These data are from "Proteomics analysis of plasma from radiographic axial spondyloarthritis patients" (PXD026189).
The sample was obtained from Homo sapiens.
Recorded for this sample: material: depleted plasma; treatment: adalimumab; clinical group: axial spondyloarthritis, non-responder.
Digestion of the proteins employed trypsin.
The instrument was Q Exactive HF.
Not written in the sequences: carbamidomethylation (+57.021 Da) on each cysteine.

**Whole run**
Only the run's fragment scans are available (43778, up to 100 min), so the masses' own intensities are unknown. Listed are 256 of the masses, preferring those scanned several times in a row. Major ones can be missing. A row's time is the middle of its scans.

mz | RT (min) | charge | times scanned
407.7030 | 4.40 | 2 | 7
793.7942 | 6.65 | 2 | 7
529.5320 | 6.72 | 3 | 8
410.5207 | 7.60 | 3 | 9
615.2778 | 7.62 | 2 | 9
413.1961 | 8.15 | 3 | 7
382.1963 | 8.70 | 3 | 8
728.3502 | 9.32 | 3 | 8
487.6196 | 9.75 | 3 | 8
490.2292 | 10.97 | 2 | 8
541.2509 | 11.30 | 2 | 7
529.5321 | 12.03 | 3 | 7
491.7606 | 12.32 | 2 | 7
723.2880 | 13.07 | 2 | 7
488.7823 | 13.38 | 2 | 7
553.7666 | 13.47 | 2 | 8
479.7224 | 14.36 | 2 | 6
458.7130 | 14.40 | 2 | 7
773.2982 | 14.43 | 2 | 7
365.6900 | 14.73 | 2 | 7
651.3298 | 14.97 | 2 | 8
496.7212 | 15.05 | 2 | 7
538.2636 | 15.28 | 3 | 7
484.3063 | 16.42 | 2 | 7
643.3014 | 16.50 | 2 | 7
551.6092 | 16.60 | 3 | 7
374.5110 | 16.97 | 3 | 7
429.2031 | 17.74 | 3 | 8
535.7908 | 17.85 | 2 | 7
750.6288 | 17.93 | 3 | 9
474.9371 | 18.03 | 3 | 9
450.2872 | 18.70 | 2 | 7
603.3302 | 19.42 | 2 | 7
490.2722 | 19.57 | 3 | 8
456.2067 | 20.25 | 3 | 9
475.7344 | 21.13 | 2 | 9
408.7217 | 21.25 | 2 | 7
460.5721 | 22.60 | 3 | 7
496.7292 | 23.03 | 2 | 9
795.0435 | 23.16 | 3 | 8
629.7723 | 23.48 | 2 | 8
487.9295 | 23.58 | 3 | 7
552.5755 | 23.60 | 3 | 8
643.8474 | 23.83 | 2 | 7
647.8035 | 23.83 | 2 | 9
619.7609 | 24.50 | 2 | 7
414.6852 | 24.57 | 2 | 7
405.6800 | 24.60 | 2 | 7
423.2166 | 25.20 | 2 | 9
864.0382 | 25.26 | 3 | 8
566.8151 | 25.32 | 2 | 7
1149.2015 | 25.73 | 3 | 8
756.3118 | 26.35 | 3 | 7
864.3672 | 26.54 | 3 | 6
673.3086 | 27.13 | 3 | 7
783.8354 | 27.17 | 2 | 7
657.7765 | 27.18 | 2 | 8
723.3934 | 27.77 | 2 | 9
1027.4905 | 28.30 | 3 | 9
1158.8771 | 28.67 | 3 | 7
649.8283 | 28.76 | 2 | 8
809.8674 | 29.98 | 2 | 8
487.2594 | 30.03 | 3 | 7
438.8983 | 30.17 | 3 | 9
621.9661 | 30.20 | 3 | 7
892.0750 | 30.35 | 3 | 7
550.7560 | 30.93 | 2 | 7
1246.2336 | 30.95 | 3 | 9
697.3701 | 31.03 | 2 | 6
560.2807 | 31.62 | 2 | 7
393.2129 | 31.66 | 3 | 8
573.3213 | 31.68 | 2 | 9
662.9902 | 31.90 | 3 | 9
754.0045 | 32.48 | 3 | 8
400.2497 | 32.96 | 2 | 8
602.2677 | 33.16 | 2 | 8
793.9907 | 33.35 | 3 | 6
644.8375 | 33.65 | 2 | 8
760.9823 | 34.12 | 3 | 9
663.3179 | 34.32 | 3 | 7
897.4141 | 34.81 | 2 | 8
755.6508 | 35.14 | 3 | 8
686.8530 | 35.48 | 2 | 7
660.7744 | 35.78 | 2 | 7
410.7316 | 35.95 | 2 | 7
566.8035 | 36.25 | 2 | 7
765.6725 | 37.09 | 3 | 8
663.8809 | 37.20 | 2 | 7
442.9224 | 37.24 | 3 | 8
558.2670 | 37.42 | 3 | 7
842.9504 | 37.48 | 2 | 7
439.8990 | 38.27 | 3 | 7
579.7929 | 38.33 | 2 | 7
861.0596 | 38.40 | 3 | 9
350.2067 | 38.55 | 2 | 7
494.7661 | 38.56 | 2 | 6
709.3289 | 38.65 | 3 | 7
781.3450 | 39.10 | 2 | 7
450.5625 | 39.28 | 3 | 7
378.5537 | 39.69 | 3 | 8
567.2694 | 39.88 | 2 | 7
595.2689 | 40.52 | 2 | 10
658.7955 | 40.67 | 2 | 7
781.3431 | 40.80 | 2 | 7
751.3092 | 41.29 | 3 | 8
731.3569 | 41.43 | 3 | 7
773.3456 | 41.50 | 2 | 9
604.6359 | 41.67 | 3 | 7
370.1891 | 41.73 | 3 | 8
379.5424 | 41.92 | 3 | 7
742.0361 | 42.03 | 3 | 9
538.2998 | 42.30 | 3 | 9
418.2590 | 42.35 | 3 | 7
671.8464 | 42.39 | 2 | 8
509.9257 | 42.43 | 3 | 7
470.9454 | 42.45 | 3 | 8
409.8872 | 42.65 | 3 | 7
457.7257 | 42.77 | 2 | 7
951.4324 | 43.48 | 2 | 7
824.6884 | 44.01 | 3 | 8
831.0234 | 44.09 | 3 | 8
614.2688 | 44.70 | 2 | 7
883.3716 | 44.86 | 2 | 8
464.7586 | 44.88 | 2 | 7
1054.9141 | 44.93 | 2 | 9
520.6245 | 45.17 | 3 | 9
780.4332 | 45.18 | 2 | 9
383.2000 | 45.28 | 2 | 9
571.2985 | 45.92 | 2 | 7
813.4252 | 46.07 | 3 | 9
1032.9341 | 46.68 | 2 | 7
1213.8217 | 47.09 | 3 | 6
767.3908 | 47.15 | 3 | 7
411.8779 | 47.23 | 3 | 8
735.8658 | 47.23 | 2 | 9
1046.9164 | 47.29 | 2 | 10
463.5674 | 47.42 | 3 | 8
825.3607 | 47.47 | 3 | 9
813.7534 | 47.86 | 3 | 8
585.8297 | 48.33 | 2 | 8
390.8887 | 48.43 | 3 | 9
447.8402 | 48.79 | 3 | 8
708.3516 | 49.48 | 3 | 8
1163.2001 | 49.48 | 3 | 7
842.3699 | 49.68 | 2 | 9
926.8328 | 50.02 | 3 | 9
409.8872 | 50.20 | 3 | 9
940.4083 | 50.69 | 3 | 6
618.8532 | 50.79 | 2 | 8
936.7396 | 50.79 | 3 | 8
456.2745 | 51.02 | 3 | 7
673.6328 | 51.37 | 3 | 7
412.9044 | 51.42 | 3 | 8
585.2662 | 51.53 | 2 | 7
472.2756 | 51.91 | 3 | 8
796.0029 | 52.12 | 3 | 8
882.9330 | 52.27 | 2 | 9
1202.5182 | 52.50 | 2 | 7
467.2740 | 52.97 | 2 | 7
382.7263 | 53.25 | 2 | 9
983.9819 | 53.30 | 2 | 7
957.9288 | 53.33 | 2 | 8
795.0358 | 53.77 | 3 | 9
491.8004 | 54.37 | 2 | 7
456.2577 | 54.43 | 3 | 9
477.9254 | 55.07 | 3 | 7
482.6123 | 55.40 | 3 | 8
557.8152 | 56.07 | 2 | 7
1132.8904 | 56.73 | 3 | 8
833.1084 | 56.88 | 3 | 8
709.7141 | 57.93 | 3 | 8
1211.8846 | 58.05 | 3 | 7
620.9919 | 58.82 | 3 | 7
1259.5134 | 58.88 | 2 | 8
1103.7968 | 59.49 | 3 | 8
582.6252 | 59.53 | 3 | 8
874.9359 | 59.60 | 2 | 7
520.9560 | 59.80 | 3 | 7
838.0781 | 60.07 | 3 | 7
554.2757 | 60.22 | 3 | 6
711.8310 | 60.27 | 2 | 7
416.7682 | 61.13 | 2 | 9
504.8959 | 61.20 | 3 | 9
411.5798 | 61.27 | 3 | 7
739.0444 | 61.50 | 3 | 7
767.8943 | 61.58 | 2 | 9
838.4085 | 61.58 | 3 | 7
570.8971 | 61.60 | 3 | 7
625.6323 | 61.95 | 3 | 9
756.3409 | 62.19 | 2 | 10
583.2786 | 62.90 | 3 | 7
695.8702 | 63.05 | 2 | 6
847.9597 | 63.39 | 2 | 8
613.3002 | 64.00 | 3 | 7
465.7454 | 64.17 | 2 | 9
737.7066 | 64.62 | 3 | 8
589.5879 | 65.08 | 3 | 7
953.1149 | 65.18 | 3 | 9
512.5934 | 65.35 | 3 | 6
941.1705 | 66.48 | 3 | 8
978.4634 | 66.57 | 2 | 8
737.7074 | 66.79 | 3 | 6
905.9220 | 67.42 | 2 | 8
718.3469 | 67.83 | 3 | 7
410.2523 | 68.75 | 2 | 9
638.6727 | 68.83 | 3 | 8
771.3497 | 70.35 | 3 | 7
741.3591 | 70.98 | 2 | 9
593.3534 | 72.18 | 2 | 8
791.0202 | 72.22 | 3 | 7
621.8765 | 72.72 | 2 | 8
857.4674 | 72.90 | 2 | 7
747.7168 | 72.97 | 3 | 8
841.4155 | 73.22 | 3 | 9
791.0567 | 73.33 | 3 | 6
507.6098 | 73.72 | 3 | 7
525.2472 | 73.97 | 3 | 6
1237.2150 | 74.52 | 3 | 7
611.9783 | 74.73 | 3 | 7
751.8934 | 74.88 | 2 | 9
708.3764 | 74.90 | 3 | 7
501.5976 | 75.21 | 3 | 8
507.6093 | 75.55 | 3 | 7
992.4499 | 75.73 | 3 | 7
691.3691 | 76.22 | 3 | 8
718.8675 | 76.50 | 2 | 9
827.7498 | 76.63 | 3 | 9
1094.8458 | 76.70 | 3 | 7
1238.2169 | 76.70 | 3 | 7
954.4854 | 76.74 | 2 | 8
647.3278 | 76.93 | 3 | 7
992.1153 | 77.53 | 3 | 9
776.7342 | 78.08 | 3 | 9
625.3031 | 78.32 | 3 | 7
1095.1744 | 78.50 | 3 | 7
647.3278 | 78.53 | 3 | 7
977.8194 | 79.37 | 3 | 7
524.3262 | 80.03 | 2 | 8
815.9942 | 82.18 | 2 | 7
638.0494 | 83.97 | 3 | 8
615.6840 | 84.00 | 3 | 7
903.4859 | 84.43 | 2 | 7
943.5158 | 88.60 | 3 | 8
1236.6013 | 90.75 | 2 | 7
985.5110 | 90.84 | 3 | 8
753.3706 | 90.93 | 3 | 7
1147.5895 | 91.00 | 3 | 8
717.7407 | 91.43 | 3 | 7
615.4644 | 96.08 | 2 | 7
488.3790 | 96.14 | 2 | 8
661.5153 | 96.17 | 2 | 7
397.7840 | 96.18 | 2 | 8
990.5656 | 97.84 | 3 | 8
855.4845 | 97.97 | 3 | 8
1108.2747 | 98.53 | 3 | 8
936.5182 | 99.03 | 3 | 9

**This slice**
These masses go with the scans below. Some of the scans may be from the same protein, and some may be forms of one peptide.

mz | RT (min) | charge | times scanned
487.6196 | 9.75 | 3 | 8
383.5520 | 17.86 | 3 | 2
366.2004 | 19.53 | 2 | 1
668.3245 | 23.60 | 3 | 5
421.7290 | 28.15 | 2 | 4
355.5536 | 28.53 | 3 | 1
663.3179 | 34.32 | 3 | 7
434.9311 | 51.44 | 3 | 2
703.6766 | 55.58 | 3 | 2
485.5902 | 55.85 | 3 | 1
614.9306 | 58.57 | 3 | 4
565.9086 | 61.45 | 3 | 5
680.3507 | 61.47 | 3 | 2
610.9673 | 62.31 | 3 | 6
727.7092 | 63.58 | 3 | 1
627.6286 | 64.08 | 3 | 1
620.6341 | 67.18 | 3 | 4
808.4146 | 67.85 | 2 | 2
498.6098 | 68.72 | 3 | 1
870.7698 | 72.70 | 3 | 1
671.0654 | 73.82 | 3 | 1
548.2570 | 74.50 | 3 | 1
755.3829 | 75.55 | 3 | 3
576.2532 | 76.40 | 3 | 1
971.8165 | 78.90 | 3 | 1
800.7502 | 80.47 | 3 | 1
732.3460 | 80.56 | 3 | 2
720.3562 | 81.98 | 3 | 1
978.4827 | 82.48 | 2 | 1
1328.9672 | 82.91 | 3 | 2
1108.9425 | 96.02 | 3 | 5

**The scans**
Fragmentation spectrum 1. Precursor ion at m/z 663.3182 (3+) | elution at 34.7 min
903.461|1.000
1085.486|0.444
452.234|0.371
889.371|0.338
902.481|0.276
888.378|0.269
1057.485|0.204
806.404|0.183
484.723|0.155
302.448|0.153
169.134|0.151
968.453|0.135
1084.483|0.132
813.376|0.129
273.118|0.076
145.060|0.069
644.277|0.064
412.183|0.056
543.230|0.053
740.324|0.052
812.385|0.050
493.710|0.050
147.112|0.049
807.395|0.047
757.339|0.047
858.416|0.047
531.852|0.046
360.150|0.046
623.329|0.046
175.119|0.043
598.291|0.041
Annotation:
| m/z | ion |
|---|---|
| 145.060 | b2 |
| 147.112 | y1 |
| 273.118 | b3 |
| 360.150 | b4 |
| 412.183 | internal PGQ(deam)Q |
| 452.234 | y8++ |
| 493.710 | b9++ |
| 740.324 | b14-NH3++ |
| 806.404 | y7 |
| 858.416 | y15++ |
| 889.371 | b8 |
| 903.461 | y8 |
| 1057.485 | a10 |
| 1085.486 | b10 |
First choice: SGQSEDRQ(deam)PVPGQ(deam)QMTLK (40%) or SGQSEDRQ(deam)PVPGQQ(deam)MTLK (40%) or none of these (20%)
Positional isomers that this scan does not fully resolve.

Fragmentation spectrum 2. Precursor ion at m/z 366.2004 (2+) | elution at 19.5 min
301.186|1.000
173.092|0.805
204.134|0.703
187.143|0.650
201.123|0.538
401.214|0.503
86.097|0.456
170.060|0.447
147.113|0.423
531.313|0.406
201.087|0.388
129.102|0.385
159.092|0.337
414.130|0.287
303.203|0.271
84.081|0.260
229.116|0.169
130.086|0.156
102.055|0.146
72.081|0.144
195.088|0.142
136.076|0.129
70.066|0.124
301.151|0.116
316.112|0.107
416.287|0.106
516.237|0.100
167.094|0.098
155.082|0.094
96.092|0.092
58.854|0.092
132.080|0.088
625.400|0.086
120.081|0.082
Annotation:
| m/z | ion |
|---|---|
| 72.081 | imm. V |
| 84.081 | imm. K-NH3 |
| 86.097 | imm. L/I |
| 102.055 | imm. E |
| 129.102 | y1-H2O |
| 130.086 | y1-NH3 |
| 147.113 | y1 |
| 173.092 | a2 |
| 201.087 | b2 |
| 204.134 | y2 |
| 303.203 | y3 |
| 316.112 | b3 |
| 416.287 | y4 |
| 531.313 | y5 |
First choice: AEDLVGK (99%)

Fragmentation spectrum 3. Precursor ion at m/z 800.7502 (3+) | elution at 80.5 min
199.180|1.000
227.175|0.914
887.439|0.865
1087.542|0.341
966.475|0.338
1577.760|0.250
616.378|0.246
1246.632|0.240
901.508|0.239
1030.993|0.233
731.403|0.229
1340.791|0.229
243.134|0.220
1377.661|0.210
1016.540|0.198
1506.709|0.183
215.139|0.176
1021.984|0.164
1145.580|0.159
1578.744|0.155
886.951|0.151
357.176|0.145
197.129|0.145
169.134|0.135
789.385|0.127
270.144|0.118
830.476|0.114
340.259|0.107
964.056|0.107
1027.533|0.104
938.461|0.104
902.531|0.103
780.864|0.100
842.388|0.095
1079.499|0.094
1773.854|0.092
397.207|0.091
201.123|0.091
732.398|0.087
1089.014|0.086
Annotation:
| m/z | ion |
|---|---|
| 169.134 | internal PV-CO |
| 197.129 | internal PV |
| 199.180 | a2 |
| 215.139 | internal LQ(deam)-CO |
| 227.175 | b2 |
| 243.134 | internal LQ(deam) |
| 340.259 | b3 |
| 357.176 | internal AVDA |
| 397.207 | internal PVAQ(deam) |
| 616.378 | y5 |
| 731.403 | y6 |
| 780.864 | y14-NH3++ |
| 789.385 | y14++ |
| 830.476 | y7 |
| 887.439 | y16++ |
| 901.508 | y8 |
| 966.475 | y18++ |
| 1016.540 | y9 |
| 1021.984 | y19-H2O++ |
| 1030.993 | y19++ |
| 1087.542 | y20++ |
| 1145.580 | y10 |
| 1246.632 | y11 |
| 1377.661 | y12 |
| 1506.709 | y13 |
| 1577.760 | y14 |
| 1773.854 | y16 |
First choice: ILLQ(deam)GTPVAQ(deam)MTEDAVDAERLK (98%)

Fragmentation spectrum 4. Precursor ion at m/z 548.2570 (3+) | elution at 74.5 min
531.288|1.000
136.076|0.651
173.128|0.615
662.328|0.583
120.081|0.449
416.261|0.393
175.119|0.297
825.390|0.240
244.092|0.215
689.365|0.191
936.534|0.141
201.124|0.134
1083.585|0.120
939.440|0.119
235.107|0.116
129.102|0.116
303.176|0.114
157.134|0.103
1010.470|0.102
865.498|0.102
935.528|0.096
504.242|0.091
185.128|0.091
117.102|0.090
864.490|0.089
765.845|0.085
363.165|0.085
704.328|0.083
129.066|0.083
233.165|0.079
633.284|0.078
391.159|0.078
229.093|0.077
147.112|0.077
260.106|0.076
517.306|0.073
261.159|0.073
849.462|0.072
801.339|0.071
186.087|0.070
Annotation:
| m/z | ion |
|---|---|
| 120.081 | imm. F |
| 129.066 | b2 |
| 136.076 | imm. Y |
| 175.119 | y1 |
| 186.087 | internal AN |
| 233.165 | internal FL-CO |
| 244.092 | b3 |
| 261.159 | internal FL |
| 303.176 | y2 |
| 363.165 | a4 |
| 391.159 | b4 |
| 416.261 | y3 |
| 504.242 | b5 |
| 531.288 | y4 |
| 633.284 | b6 |
| 662.328 | y5 |
| 704.328 | b7 |
| 801.339 | b8-NH3 |
| 825.390 | y6 |
| 939.440 | y7 |
| 1010.470 | y8 |
First choice: AGDFLEANYMN(deam)LQR (99%)

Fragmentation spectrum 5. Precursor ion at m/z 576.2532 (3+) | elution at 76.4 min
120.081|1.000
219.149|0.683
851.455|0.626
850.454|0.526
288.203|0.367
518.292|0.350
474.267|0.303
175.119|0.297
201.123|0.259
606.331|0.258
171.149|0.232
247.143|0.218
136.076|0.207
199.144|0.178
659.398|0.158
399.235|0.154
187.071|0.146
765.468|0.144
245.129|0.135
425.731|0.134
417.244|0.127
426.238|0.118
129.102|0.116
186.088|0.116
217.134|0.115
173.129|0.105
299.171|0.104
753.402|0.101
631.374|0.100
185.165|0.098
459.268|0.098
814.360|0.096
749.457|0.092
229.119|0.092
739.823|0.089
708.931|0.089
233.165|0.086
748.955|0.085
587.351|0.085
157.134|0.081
Annotation:
| m/z | ion |
|---|---|
| 120.081 | imm. F |
| 136.076 | imm. Y |
| 175.119 | y1 |
| 219.149 | a2 |
| 247.143 | b2 |
| 288.203 | y2 |
| 399.235 | y3-H2O |
| 417.244 | y3 |
| 518.292 | y4 |
| 631.374 | y5 |
First choice: VFLDCCNYITELR, carrying an aluminium ion in place of three protons (+23.958 Da) at an undetermined site (90%)

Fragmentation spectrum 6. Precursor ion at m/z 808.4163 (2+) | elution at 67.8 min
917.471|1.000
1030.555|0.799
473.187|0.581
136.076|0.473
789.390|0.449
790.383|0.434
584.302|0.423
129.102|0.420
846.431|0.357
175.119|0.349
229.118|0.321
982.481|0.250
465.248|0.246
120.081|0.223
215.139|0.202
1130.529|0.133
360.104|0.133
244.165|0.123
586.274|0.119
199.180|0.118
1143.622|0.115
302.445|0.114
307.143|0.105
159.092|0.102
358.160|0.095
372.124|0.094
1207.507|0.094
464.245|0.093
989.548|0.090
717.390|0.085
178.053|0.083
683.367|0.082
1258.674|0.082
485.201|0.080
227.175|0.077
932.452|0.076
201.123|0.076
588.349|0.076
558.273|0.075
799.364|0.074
Annotation:
| m/z | ion |
|---|---|
| 175.119 | y1 |
| 199.180 | internal II-CO |
| 201.123 | a2 |
| 227.175 | internal II |
| 229.118 | b2 |
| 358.160 | b3 |
| 360.104 | internal DED |
| 473.187 | b4 |
| 586.274 | b5 |
| 588.349 | y5 |
| 717.390 | y6 |
| 846.431 | y7 |
| 917.471 | y8 |
| 1030.555 | y9 |
| 1143.622 | y10 |
| 1258.674 | y11 |
First choice: LDEDIIAEENIVSR (99%)

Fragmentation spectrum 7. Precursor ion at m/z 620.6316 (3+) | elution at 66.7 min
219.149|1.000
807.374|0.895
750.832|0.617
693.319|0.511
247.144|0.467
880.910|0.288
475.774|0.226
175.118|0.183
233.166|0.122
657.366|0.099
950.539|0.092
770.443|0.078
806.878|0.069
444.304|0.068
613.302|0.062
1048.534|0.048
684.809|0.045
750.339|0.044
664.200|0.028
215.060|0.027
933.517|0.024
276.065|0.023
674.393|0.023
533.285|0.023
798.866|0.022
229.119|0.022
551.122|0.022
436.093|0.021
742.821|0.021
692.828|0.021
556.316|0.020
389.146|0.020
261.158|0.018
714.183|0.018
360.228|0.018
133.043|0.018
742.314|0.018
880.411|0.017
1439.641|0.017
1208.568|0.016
Annotation:
| m/z | ion |
|---|---|
| 133.043 | imm. C(cam) |
| 175.118 | y1 |
| 219.149 | a2 |
| 229.119 | internal LD |
| 233.166 | internal FL-CO |
| 247.144 | b2 |
| 261.158 | internal FL |
| 276.065 | internal DC |
| 360.228 | b3 |
| 389.146 | internal LDC |
| 436.093 | internal DCC |
| 444.304 | y3 |
| 475.774 | y7++ |
| 533.285 | y8++ |
| 551.122 | internal DCCN(deam) |
| 556.316 | y4-NH3 |
| 613.302 | y9++ |
| 657.366 | y5-NH3 |
| 674.393 | y5 |
| 684.809 | y10-NH3++ |
| 693.319 | y10++ |
| 742.314 | y11-NH3++ |
| 742.821 | y11-NH3++ isotope |
| 750.832 | y11++ |
| 798.866 | y12-NH3++ |
| 807.374 | y12++ |
| 880.910 | y13++ |
| 933.517 | y7-NH3 |
| 950.539 | y7 |
| 1048.534 | y8-NH3 |
| 1208.568 | y9-NH3 |
First choice: VFLDCCN(deam)YITELRR (99%)

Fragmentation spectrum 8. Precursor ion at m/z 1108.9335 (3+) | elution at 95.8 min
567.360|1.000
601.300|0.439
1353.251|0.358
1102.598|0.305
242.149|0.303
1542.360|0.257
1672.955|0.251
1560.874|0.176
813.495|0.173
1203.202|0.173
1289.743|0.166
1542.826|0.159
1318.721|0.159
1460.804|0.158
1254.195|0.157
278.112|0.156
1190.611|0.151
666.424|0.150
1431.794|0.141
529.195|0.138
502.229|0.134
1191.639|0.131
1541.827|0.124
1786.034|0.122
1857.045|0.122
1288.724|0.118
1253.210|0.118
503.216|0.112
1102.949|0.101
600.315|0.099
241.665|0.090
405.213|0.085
Annotation:
| m/z | ion |
|---|---|
| 242.149 | b2 |
| 405.213 | b3 |
| 502.229 | b4-H2O |
| 503.216 | b4-NH3 |
| 567.360 | y5 |
| 601.300 | b5-H2O |
| 666.424 | y6 |
| 813.495 | y7 |
| 1102.598 | precursor-H2O+++ |
| 1190.611 | y10 |
| 1253.210 | y22++ |
| 1288.724 | y23++ |
| 1318.721 | y11 |
| 1353.251 | y24++ |
| 1431.794 | y12 |
| 1541.827 | y27++ |
| 1542.826 | y13-NH3 |
| 1672.955 | y14 |
| 1786.034 | y15 |
| 1857.045 | y16 |
First choice: QLYN(deam)VEATSYALLALLQLKDFDFVPPVVR selected as M+1 (90%)

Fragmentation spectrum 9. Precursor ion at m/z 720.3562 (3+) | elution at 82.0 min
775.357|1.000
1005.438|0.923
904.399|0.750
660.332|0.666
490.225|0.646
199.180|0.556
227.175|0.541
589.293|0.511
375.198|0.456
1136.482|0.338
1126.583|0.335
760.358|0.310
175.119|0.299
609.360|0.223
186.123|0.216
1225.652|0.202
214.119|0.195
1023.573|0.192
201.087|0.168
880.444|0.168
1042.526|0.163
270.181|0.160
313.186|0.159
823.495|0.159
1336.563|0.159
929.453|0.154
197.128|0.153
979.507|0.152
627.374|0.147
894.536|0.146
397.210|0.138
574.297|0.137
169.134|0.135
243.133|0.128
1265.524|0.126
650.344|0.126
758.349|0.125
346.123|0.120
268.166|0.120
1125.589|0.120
Against scan 3, this peptide measures about 241.18 Da lighter. Recurring here: that scan's b2. Shifted by that mass: that scan's y5 to 375.198 (y3 here), y6 to 490.225 (y4 here), y7 to 589.293 (y5 here), y8 to 660.332 (y6 here), y9 to 775.357 (y7 here).
Annotation:
| m/z | ion |
|---|---|
| 169.134 | internal PV-CO |
| 175.119 | y1 |
| 197.128 | internal PV |
| 199.180 | a2 |
| 201.087 | internal AQ(deam) |
| 227.175 | b2 |
| 243.133 | internal LQ(deam) |
| 268.166 | internal PVA |
| 346.123 | internal TED |
| 375.198 | y3 |
| 397.210 | internal PVAQ(deam) |
| 490.225 | y4 |
| 589.293 | y5 |
| 609.360 | b6-H2O |
| 627.374 | b6 |
| 660.332 | y6 |
| 775.357 | y7 |
| 823.495 | b8 |
| 894.536 | b9 |
| 904.399 | y8 |
| 1005.438 | y9 |
| 1023.573 | b10 |
| 1136.482 | y10 |
| 1265.524 | y11 |
| 1336.563 | y12 |
First choice: ILLQ(deam)GTPVAQ(deam)MTEDAVDAER (95%)

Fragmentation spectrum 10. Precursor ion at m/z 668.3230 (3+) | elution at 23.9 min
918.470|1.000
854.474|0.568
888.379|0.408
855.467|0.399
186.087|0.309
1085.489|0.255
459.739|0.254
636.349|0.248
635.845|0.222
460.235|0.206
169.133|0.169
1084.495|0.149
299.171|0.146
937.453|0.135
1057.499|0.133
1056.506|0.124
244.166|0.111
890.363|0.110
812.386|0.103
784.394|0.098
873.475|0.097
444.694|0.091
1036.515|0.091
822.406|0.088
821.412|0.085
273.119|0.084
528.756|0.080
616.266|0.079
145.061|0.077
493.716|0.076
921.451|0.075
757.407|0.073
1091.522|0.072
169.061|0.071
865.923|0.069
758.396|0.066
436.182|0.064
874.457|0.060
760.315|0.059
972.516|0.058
Annotation: no ion series assigned
First choice: unassigned

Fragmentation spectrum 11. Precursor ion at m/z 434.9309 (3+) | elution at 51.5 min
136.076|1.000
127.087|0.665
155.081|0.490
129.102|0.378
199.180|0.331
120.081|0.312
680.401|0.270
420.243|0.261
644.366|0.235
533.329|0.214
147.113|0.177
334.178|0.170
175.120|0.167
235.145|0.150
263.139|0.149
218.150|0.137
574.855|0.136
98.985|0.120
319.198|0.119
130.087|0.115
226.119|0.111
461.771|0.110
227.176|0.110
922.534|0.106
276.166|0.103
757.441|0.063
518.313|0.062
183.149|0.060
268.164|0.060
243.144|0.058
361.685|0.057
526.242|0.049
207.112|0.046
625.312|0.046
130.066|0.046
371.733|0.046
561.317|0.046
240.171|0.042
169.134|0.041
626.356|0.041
Annotation:
| m/z | ion |
|---|---|
| 120.081 | imm. F |
| 127.087 | a2 |
| 129.102 | y1-H2O |
| 130.087 | y1-NH3 |
| 147.113 | y1 |
| 155.081 | b2 |
| 199.180 | internal LL-CO |
| 218.150 | y2 |
| 227.176 | internal LL |
| 240.171 | a3 |
| 243.144 | internal NK |
| 268.164 | b3 |
| 319.198 | y3 |
| 420.243 | y4 |
| 461.771 | y8++ |
| 518.313 | y9++ |
| 533.329 | y5 |
| 574.855 | y10++ |
| 680.401 | y6 |
| 922.534 | y8 |
First choice: GPLLNKFLTTAK (99%)

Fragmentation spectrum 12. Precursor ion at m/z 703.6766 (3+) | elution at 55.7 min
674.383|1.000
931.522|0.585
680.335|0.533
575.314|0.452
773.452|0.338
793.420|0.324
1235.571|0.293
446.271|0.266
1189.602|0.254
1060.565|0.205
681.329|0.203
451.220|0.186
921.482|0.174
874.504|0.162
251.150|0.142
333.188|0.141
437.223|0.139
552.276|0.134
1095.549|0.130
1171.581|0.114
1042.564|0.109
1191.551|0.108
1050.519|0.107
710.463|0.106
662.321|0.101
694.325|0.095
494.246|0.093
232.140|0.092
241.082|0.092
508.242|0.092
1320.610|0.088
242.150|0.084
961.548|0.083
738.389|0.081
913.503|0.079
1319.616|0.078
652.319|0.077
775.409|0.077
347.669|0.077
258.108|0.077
Annotation:
| m/z | ion |
|---|---|
| 1095.549 | y10 |
First choice: VRVELLHNPAFCSLATTK and an iron(III) ion in place of three protons (+52.911 Da), position not fixed by the fragments (40%) or none of these (60%)

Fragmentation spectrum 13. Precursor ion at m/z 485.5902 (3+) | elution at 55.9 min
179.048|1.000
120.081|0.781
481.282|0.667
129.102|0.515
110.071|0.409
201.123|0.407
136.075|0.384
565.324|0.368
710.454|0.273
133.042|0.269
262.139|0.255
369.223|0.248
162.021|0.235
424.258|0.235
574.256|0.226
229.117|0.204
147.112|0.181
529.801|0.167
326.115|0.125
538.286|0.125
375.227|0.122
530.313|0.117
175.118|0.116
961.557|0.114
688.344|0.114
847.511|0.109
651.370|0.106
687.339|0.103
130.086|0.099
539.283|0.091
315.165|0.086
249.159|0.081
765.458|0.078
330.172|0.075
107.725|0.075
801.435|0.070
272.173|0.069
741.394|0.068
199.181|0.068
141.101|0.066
Annotation:
| m/z | ion |
|---|---|
| 110.071 | imm. H |
| 120.081 | b2-NH3++ |
| 133.042 | imm. C(cam) |
| 179.048 | y1 |
| 201.123 | internal VE-CO |
| 229.117 | internal VE |
| 326.115 | y2 |
| 424.258 | b7++ |
| 481.282 | b8++ |
| 529.801 | b9++ |
| 565.324 | b10++ |
| 710.454 | b6 |
| 847.511 | b7 |
| 961.557 | b8 |
First choice: VRVELLHNPAFC (99%)

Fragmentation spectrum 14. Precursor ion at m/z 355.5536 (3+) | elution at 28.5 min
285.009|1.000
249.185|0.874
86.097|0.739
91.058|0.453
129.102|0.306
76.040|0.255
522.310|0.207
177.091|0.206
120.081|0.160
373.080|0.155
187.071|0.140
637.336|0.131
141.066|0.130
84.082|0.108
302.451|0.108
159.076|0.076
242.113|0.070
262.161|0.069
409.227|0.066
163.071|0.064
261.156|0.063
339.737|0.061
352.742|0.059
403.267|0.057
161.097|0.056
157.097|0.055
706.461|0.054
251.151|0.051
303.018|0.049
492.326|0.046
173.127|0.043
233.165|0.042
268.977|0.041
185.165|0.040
Annotation:
| m/z | ion |
|---|---|
| 76.040 | y1 |
| 84.082 | imm. K-NH3 |
| 86.097 | imm. L/I |
| 163.071 | y2 |
| 242.113 | y3-H2O |
| 352.742 | b6++ |
| 403.267 | b7++ |
| 492.326 | b4 |
First choice: LKHLIVTPSG (85%) or none of these (15%)

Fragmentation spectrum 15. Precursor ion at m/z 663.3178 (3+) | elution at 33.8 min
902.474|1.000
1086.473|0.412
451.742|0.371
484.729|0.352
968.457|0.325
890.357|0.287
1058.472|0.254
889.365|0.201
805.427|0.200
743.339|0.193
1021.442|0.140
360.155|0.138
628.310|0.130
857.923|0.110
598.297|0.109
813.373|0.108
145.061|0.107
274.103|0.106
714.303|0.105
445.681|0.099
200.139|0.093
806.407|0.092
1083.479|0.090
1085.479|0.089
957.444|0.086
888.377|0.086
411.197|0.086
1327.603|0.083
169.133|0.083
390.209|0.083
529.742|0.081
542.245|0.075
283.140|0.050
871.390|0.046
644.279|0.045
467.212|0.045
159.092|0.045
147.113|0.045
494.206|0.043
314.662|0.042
Annotation:
| m/z | ion |
|---|---|
| 145.061 | b2 |
| 147.113 | y1 |
| 274.103 | b3 |
| 283.140 | internal PGQ |
| 411.197 | internal PGQQ |
| 445.681 | b8++ |
| 451.742 | y8++ |
| 494.206 | b9++ |
| 805.427 | y7 |
| 857.923 | y15++ |
| 890.357 | b8 |
| 902.474 | y8 |
| 1058.472 | a10 |
| 1086.473 | b10 |
First choice: SGQ(deam)SEDRQ(deam)PVPGQQMTLK (90%)

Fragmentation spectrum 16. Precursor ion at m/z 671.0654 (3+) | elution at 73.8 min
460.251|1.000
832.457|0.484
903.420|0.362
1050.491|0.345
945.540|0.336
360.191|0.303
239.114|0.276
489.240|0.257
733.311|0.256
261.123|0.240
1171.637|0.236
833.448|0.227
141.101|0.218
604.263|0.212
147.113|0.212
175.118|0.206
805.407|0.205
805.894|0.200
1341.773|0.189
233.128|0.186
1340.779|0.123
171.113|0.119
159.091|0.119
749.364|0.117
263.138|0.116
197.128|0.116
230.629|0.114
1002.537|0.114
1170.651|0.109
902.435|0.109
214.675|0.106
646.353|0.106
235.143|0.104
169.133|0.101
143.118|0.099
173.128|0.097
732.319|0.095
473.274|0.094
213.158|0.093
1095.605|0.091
Annotation:
| m/z | ion |
|---|---|
| 147.113 | y1 |
| 169.133 | a2 |
| 197.128 | b2 |
| 360.191 | b3 |
| 1002.537 | y9 |
| 1340.779 | y12 |
| 1341.773 | y12 isotope |
First choice: VPYVIVPLKTGLQEVEVK (60%) or none of these (40%)

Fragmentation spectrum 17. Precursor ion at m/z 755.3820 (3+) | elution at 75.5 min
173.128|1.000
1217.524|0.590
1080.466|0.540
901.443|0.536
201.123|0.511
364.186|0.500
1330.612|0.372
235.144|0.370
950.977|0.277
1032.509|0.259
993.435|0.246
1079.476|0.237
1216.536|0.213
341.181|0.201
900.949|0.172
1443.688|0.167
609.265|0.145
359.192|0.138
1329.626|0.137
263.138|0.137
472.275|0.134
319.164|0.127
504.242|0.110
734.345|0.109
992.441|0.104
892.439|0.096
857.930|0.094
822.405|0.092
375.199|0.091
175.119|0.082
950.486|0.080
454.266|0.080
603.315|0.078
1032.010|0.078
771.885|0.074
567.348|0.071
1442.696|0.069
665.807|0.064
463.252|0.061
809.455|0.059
Annotation:
| m/z | ion |
|---|---|
| 173.128 | a2 |
| 175.119 | y1 |
| 201.123 | b2 |
| 235.144 | internal YV-CO |
| 263.138 | internal YV |
| 359.192 | internal VSAT |
| 364.186 | b3 |
| 375.199 | y3 |
| 463.252 | b4 |
| 504.242 | y4 |
| 603.315 | y5 |
| 609.265 | y11++ |
| 665.807 | y12++ |
| 734.345 | y6 |
| 771.885 | y14++ |
| 822.405 | y15++ |
| 857.930 | y16++ |
| 892.439 | y17-H2O++ |
| 901.443 | y17++ |
| 950.977 | y18++ |
| 993.435 | y9 |
| 1032.509 | y19++ |
| 1080.466 | y10 |
| 1217.524 | y11 |
| 1330.612 | y12 |
| 1443.688 | y13 |
First choice: SLYVSATVILHSGSDMVQ(deam)AER (98%)

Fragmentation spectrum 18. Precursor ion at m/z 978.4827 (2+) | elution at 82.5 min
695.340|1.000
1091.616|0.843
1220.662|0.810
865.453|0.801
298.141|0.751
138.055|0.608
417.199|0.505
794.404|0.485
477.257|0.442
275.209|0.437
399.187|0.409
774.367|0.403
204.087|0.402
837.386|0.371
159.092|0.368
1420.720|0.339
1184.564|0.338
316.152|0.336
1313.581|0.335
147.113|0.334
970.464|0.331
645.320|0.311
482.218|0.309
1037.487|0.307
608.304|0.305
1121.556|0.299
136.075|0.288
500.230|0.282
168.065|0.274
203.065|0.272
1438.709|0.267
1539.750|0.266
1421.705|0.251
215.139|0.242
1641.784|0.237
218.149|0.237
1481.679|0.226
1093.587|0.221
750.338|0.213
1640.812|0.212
Annotation:
| m/z | ion |
|---|---|
| 147.113 | y1 |
| 159.092 | imm. W |
| 203.065 | b2 |
| 215.139 | internal IT |
| 275.209 | y2 |
| 298.141 | b3-H2O |
| 316.152 | b3 |
| 399.187 | b4-H2O |
| 417.199 | b4 |
| 477.257 | y4 |
| 500.230 | b5-H2O |
| 608.304 | y5 |
| 695.340 | y6 |
| 794.404 | y7 |
| 865.453 | y8 |
| 1091.616 | y10 |
| 1220.662 | y11 |
| 1420.720 | y12-H2O |
| 1421.705 | y12-NH3 |
| 1438.709 | y12 |
| 1539.750 | y13 |
| 1640.812 | y14 |
First choice: DSITTW(diox)EILAVSMSDKK (90%)

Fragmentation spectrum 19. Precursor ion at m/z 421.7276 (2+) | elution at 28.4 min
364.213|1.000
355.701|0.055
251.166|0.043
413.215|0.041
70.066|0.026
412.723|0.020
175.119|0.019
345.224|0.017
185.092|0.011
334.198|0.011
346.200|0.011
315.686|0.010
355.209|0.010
Annotation:
| m/z | ion |
|---|---|
| 70.066 | imm. P |
| 175.119 | y1 |
| 185.092 | a2 |
| 251.166 | y4++ |
| 315.686 | y5++ |
| 345.224 | y3 |
| 355.209 | y6-H2O++ |
| 355.701 | y6-NH3++ |
| 364.213 | y6++ |
| 412.723 | precursor-H2O++ |
| 413.215 | precursor-NH3++ |
First choice: DPERLGR (99%)

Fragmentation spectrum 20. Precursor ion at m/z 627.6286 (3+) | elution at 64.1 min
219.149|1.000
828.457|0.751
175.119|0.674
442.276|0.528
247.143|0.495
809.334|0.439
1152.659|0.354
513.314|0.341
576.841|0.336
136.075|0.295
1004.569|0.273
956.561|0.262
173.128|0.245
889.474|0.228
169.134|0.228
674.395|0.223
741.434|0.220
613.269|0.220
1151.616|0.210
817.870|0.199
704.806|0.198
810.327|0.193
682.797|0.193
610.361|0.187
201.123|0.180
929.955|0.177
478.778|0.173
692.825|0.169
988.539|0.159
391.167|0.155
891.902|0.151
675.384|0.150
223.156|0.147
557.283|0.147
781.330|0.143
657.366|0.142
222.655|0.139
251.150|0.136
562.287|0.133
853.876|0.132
Annotation:
| m/z | ion |
|---|---|
| 136.075 | imm. Y |
| 175.119 | y1 |
| 219.149 | a2 |
| 222.655 | y3++ |
| 247.143 | b2 |
| 657.366 | y5-NH3 |
| 674.395 | y5 |
| 692.825 | y10++ |
| 817.870 | y12++ |
| 853.876 | b13++ |
First choice: VFLDCCNYITELRR with a sodium ion in place of a proton (+21.982 Da); the site is not settled (40%) or none of these (60%)

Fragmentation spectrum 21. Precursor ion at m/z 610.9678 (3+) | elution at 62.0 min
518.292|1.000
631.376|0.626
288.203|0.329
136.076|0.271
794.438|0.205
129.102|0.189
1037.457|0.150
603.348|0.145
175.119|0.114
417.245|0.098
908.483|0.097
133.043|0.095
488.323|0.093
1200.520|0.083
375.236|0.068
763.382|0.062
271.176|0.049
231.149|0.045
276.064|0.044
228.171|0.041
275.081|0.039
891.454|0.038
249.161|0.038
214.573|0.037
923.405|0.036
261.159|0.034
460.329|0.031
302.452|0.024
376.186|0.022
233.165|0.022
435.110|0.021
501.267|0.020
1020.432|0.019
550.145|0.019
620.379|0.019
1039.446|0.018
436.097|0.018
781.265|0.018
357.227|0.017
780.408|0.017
Compared with scan 5, the neutral mass is about 104.14 Da heavier. The peaks in common include scan 5's y1, y2, y3, y4 and y5.
Annotation:
| m/z | ion |
|---|---|
| 133.043 | imm. C(cam) |
| 136.076 | imm. Y |
| 175.119 | y1 |
| 228.171 | b2 |
| 233.165 | internal FL-CO |
| 261.159 | internal FL |
| 271.176 | y2-NH3 |
| 275.081 | internal CN |
| 276.064 | internal DC |
| 288.203 | y2 |
| 357.227 | b3-H2O |
| 375.236 | b3 |
| 376.186 | internal FLD |
| 417.245 | y3 |
| 435.110 | internal CCN |
| 436.097 | internal DCC |
| 460.329 | a4 |
| 488.323 | b4 |
| 501.267 | y4-NH3 |
| 518.292 | y4 |
| 603.348 | b5 |
| 631.376 | y5 |
| 763.382 | b6 |
| 794.438 | y6 |
| 891.454 | y7-NH3 |
| 908.483 | y7 |
| 923.405 | b7 |
| 1020.432 | b8-NH3 |
| 1037.457 | b8 |
| 1200.520 | b9 |
First choice: KVFLDCCNYITELR (99%)

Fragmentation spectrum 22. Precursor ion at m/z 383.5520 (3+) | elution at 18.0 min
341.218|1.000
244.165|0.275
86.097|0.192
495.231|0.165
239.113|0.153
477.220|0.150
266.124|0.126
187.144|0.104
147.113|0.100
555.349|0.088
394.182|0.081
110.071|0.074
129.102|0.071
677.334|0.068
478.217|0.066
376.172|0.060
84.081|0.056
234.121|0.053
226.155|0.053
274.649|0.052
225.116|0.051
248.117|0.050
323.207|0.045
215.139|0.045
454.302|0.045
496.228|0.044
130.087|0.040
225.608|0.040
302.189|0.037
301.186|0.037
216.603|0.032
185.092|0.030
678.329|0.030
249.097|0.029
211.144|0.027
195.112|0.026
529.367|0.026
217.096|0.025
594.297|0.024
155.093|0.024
Annotation:
| m/z | ion |
|---|---|
| 84.081 | imm. K-NH3 |
| 86.097 | imm. L/I |
| 110.071 | imm. H |
| 129.102 | y1-H2O |
| 130.087 | y1-NH3 |
| 147.113 | y1 |
| 187.144 | internal TI-CO |
| 195.112 | internal PP |
| 211.144 | internal IP |
| 215.139 | internal TI |
| 226.155 | y2-H2O |
| 239.113 | b4-H2O++ |
| 244.165 | y2 |
| 248.117 | b4++ |
| 249.097 | b2-NH3 |
| 266.124 | b2 |
| 323.207 | y3-H2O |
| 341.218 | y3 |
| 376.172 | b3-H2O |
| 394.182 | b3 |
| 454.302 | y4 |
| 477.220 | b4-H2O |
| 495.231 | b4 |
| 555.349 | y5 |
| 594.297 | b5 |
| 677.334 | b6-H2O |
First choice: HQQTVTIPPK (99%)

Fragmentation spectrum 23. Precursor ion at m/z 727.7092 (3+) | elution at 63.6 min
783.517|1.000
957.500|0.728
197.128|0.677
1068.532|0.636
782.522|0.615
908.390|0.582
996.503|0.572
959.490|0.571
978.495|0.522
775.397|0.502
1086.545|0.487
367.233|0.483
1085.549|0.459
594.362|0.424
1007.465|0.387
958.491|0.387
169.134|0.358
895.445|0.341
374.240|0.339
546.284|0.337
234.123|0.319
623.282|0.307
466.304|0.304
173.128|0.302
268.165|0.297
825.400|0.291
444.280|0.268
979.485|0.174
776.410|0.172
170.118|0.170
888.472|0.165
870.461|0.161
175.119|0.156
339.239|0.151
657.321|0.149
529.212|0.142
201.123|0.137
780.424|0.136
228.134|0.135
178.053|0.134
Annotation: no ion series assigned
First choice: not identified

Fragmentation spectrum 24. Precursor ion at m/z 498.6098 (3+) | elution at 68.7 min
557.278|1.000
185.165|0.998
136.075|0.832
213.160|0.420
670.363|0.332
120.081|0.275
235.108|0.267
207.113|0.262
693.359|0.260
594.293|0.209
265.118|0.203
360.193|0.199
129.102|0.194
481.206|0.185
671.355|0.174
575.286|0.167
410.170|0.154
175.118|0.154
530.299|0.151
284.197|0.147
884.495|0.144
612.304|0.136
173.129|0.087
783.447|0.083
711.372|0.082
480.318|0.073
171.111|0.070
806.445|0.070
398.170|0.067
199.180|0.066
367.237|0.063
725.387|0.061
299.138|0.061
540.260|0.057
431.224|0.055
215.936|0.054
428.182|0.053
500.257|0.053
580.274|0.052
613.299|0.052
Annotation:
| m/z | ion |
|---|---|
| 136.075 | imm. Y |
| 171.111 | internal VA |
| 175.118 | y1 |
| 185.165 | a2 |
| 207.113 | internal AY-CO |
| 213.160 | b2 |
| 235.108 | internal AY |
| 265.118 | internal YT |
| 284.197 | b3 |
| 398.170 | internal AYY |
| 410.170 | internal YYT-H2O |
| 428.182 | internal YYT |
| 500.257 | y5 |
| 557.278 | y6 |
| 670.363 | y7 |
| 693.359 | b6-H2O |
| 711.372 | b6 |
| 783.447 | y8 |
| 806.445 | b7-H2O |
| 884.495 | y9 |
First choice: LVAYYTLIGAS(-h2o)GQR (85%) or none of these (15%)

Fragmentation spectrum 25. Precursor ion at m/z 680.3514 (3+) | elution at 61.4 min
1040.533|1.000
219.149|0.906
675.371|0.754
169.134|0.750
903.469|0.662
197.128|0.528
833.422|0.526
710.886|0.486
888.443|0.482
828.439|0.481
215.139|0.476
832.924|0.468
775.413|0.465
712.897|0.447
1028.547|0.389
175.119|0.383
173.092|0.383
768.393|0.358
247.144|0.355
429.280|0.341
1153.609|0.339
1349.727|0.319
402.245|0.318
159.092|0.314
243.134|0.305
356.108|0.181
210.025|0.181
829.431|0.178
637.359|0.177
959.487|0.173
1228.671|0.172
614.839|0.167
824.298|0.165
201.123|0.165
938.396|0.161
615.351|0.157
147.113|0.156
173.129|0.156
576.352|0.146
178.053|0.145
Annotation:
| m/z | ion |
|---|---|
| 169.134 | internal PV-CO |
| 175.119 | y1 |
| 197.128 | internal PV |
| 219.149 | a2 |
| 247.144 | b2 |
| 402.245 | y4 |
| 675.371 | y12++ |
| 710.886 | y13++ |
| 768.393 | y14++ |
| 775.413 | y7 |
| 832.924 | y15++ |
| 833.422 | y15++ isotope |
| 888.443 | y16-NH3++ |
| 903.469 | y8 |
| 1040.533 | y9 |
| 1153.609 | y10 |
| 1349.727 | y12 |
First choice: VFQEDAPVIHQEMIGGLR (99%)

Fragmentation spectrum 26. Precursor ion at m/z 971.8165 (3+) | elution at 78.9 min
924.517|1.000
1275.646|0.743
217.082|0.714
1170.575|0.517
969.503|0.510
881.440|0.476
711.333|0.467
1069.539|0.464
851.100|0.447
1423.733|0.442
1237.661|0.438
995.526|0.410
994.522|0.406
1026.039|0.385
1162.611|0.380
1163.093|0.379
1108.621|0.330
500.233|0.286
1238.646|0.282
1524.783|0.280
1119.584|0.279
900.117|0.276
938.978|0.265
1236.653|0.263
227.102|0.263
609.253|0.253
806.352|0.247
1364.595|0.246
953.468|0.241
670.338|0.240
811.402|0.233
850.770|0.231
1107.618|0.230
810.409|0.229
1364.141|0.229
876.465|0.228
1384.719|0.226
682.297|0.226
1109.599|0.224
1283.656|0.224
Annotation: no ion series assigned
First choice: unidentified

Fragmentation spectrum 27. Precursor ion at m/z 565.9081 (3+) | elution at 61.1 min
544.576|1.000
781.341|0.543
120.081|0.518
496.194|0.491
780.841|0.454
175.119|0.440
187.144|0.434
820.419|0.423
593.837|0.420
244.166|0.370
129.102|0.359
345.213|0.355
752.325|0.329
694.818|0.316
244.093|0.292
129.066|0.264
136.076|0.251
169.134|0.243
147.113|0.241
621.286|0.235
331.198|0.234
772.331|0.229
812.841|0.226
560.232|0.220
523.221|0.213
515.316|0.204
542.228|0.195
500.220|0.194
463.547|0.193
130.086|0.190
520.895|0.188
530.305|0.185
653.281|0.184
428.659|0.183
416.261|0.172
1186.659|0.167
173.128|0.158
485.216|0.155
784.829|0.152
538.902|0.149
Relative to scan 4, the neutral mass is about 52.95 Da heavier. Recurring here: that scan's b2, b3, y1 and y3.
Annotation:
| m/z | ion |
|---|---|
| 120.081 | imm. F |
| 129.066 | b2 |
| 136.076 | imm. Y |
| 175.119 | y1 |
| 244.093 | b3 |
| 416.261 | y3 |
| 523.221 | y12+++ |
| 530.305 | y4 |
| 542.228 | y13+++ |
| 544.576 | precursor-CH4SO+++ |
| 560.232 | precursor-NH3+++ |
| 621.286 | y10-CH4SO++ |
| 653.281 | y10++ |
| 780.841 | y13-CH4SO++ |
| 781.341 | y13-CH4SO++ isotope |
| 812.841 | y13++ |
First choice: AGDFLEANYM(ox)NLQR + a calcium ion in place of two protons (+37.947 Da) (site open) (90%)

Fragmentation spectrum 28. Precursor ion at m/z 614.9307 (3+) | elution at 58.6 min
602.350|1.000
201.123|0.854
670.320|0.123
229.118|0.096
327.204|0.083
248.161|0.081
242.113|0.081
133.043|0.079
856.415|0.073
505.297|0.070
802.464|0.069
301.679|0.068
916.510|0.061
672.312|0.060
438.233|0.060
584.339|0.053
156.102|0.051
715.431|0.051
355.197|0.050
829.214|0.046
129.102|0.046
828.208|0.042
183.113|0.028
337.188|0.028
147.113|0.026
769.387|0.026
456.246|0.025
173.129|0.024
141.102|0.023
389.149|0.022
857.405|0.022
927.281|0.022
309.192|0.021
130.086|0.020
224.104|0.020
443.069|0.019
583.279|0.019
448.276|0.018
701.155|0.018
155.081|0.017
Annotation:
| m/z | ion |
|---|---|
| 129.102 | y1-H2O |
| 130.086 | y1-NH3 |
| 133.043 | imm. C(cam) |
| 147.113 | y1 |
| 155.081 | internal PG |
| 201.123 | a2 |
| 224.104 | internal PGS-H2O |
| 229.118 | b2 |
| 242.113 | internal PGS |
| 248.161 | y2 |
| 301.679 | y6++ |
| 355.197 | internal SLPG |
| 389.149 | b3 |
| 448.276 | y4 |
| 456.246 | internal PGSIT |
| 505.297 | y5 |
| 584.339 | y6-H2O |
| 602.350 | y6 |
| 715.431 | y7 |
| 802.464 | y8 |
| 828.208 | b6 |
| 916.510 | y9 |
| 927.281 | b7 |
First choice: DICEEQVNSLPGSITK with an iron(III) ion in place of three protons (+52.911 Da) (unlocalised) (90%)

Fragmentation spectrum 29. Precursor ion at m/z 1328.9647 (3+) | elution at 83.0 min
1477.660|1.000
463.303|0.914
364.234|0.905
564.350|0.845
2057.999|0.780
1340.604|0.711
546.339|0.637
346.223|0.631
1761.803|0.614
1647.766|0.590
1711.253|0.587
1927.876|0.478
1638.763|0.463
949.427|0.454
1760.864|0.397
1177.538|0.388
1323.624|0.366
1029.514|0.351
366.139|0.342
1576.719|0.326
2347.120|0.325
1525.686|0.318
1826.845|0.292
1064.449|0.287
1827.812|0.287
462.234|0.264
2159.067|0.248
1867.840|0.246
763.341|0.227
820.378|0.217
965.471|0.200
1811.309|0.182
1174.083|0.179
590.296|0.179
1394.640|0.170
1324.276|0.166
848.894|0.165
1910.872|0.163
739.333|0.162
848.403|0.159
Annotation:
| m/z | ion |
|---|---|
| 346.223 | b3-H2O |
| 364.234 | b3 |
| 462.234 | y3 |
| 463.303 | b4 |
| 546.339 | b5-H2O |
| 564.350 | b5 |
| 590.296 | y4 |
| 739.333 | y11++ |
| 763.341 | b14++ |
| 820.378 | y6 |
| 848.403 | b16++ |
| 949.427 | y7 |
| 965.471 | b9 |
| 1029.514 | y17++ |
| 1064.449 | y8 |
| 1174.083 | y20++ |
| 1177.538 | y9 |
| 1340.604 | y10 |
| 1394.640 | b13 |
| 1477.660 | y11 |
| 1525.686 | b14 |
| 1576.719 | y12 |
| 1638.763 | b15 |
| 1647.766 | y13 |
| 1711.253 | y30++ |
| 1760.864 | y14 |
| 1761.803 | y31++ |
| 1811.309 | y32++ |
| 1826.845 | b17 |
| 1910.872 | b18-NH3 |
| 1927.876 | b18 |
| 2057.999 | y17 |
| 2159.067 | y18 |
| 2347.120 | y20 |
First choice: HLIVTPSGCGEQ(deam)NMIGMTPTVIAVHYLDETEQWEK (60%) or HLIVTPSGCGEQN(deam)MIGMTPTVIAVHYLDETEQWEK (35%)
Positional isomers that this scan does not fully resolve.

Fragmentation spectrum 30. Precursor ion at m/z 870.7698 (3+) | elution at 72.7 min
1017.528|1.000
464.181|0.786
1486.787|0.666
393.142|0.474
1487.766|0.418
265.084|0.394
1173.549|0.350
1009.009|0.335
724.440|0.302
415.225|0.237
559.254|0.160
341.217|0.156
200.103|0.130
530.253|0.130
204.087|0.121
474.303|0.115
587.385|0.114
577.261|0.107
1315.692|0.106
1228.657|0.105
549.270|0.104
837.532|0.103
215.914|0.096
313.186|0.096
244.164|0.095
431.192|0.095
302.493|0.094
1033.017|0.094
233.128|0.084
Annotation:
| m/z | ion |
|---|---|
| 200.103 | internal QA |
| 265.084 | b2 |
| 313.186 | internal QAL |
| 393.142 | b3 |
| 464.181 | b4 |
| 474.303 | y4 |
| 549.270 | a5 |
| 559.254 | b5-H2O |
| 577.261 | b5 |
| 587.385 | y5 |
| 724.440 | y6 |
| 837.532 | y7 |
| 1009.009 | y18-NH3++ |
| 1017.528 | y18++ |
| 1228.657 | y10 |
| 1315.692 | y11 |
| 1486.787 | y13 |
First choice: TM(diox)QALPYSTVGNSNNYLHLSVLR (90%)

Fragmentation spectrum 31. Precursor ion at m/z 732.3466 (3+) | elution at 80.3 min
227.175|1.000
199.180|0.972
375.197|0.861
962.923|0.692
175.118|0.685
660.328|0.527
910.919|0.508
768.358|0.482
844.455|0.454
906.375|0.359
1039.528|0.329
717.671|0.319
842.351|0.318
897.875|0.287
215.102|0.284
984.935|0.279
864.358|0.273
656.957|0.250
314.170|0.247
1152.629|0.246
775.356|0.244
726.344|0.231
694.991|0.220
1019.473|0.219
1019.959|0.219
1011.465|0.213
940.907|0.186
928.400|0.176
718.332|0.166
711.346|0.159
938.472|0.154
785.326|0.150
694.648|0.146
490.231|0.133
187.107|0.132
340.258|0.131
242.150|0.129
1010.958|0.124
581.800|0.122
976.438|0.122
Compared with scan 9, this peptide measures about 35.97 Da heavier. Shared peaks include that scan's b2, y1, y3, y6 and y7.
Annotation:
| m/z | ion |
|---|---|
| 175.118 | y1 |
| 187.107 | internal VD-CO |
| 199.180 | a2 |
| 215.102 | internal VD |
| 227.175 | b2 |
| 242.150 | internal LQ |
| 340.258 | b3 |
| 375.197 | y3 |
| 656.957 | y18+++ |
| 660.328 | y6 |
| 694.648 | y19+++ |
| 726.344 | precursor-H2O+++ |
| 775.356 | y7 |
| 785.326 | y14++ |
| 864.358 | y16++ |
| 928.400 | y17++ |
| 984.935 | y18++ |
| 1152.629 | b11 |
First choice: ILLQGTPVAQMTEDAVDAER, carrying a calcium ion in place of two protons (+37.947 Da) at an undetermined site (90%)

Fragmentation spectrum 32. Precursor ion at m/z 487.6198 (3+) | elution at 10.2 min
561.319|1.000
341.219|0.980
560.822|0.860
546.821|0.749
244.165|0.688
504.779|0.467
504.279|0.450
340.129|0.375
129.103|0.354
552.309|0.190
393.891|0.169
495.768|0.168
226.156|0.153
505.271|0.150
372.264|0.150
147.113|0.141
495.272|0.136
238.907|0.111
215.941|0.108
Against scan 22, the neutral mass is about 312.20 Da heavier. Recurring here: that scan's y1, y2 and y3.
Annotation:
| m/z | ion |
|---|---|
| 129.103 | y1-H2O |
| 147.113 | y1 |
| 226.156 | y2-H2O |
| 244.165 | y2 |
| 341.219 | y3 |
| 495.272 | b8-H2O++ |
| 495.768 | b8-NH3++ |
| 504.279 | b8++ |
| 504.779 | b8++ isotope |
| 552.309 | b9-NH3++ |
| 560.822 | b9++ |
| 561.319 | b9++ isotope |
First choice: RRHQQTVTIPPK (90%)

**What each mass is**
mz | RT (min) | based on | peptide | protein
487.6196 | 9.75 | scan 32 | RRHQQTVTIPPK | C3
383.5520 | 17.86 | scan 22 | HQQTVTIPPK | C3
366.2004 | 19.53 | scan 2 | AEDLVGK | C3 (or a close relative)
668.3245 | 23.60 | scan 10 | unlabelled | -
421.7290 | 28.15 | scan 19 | DPERLGR | C3
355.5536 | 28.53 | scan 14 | LKHLIVTPSG | C3
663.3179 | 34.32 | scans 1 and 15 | SGQ(deam)SEDRQ(deam)PVPGQQMTLK | C3
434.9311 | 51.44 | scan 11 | GPLLNKFLTTAK | C3
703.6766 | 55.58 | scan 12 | VRVELLHNPAFCSLATTK and an iron(III) ion in place of three protons (+52.911 Da), position not fixed by the fragments (only a guess) | C3, if the peptide is right
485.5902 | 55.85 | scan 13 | VRVELLHNPAFC | C3
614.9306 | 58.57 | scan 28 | DICEEQVNSLPGSITK, carrying an iron(III) ion in place of three protons (+52.911 Da) at an undetermined site | C3
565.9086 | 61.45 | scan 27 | AGDFLEANYM(ox)NLQR and a calcium ion in place of two protons (+37.947 Da), position not fixed by the fragments | C3
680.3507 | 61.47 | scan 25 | VFQEDAPVIHQEMIGGLR | C3
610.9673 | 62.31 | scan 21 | KVFLDCCNYITELR | C3
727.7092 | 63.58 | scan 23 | unlabelled | -
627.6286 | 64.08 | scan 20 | VFLDCCNYITELRR, carrying a sodium ion in place of a proton (+21.982 Da) at an undetermined site (only a guess) | C3, if the peptide is right
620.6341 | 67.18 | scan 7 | VFLDCCN(deam)YITELRR | C3
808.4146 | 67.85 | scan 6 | LDEDIIAEENIVSR | C3
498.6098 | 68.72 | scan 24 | LVAYYTLIGAS(-h2o)GQR | C3
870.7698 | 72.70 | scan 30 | TM(diox)QALPYSTVGNSNNYLHLSVLR | C3
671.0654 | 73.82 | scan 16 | VPYVIVPLKTGLQEVEVK (uncertain) | C3, if the peptide is right
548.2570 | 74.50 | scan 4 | AGDFLEANYMN(deam)LQR | C3
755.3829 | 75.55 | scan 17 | SLYVSATVILHSGSDMVQ(deam)AER | C3
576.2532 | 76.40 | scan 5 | VFLDCCNYITELR with an aluminium ion in place of three protons (+23.958 Da) (unlocalised) | C3
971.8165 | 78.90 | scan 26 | unlabelled | -
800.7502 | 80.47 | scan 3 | ILLQ(deam)GTPVAQ(deam)MTEDAVDAERLK | C3
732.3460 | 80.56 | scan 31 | ILLQGTPVAQMTEDAVDAER plus a calcium ion in place of two protons (+37.947 Da), site not determined | C3
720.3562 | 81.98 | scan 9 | ILLQ(deam)GTPVAQ(deam)MTEDAVDAER | C3
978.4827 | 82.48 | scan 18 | DSITTW(diox)EILAVSMSDKK | C3
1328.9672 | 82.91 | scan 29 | HLIVTPSGCGEQ(deam)NMIGMTPTVIAVHYLDETEQWEK (site uncertain) | C3
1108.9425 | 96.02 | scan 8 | QLYN(deam)VEATSYALLALLQLKDFDFVPPVVR selected as M+1 | C3

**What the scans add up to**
- Scans 1, 2, 3, 4, 5, 6, 7, 8, 9, 11, 13, 14, 15, 17, 18, 19, 21, 22, 24, 25, 27, 28, 29, 30, 31 and 32: 23 peptides of Complement C3 (C3, P01024). These scans cover residues 316-343, 440-462, 531-544, 567-584, 722-736, 751-764, 797-813, 862-873, 880-891, 948-954, 980-1036, 1117-1134, 1156-1185, 1204-1215 and 1226-1254 of its 1663 residues. 1 of the peptides could also come from a close relative. Scans 12, 16 and 20 may belong here too.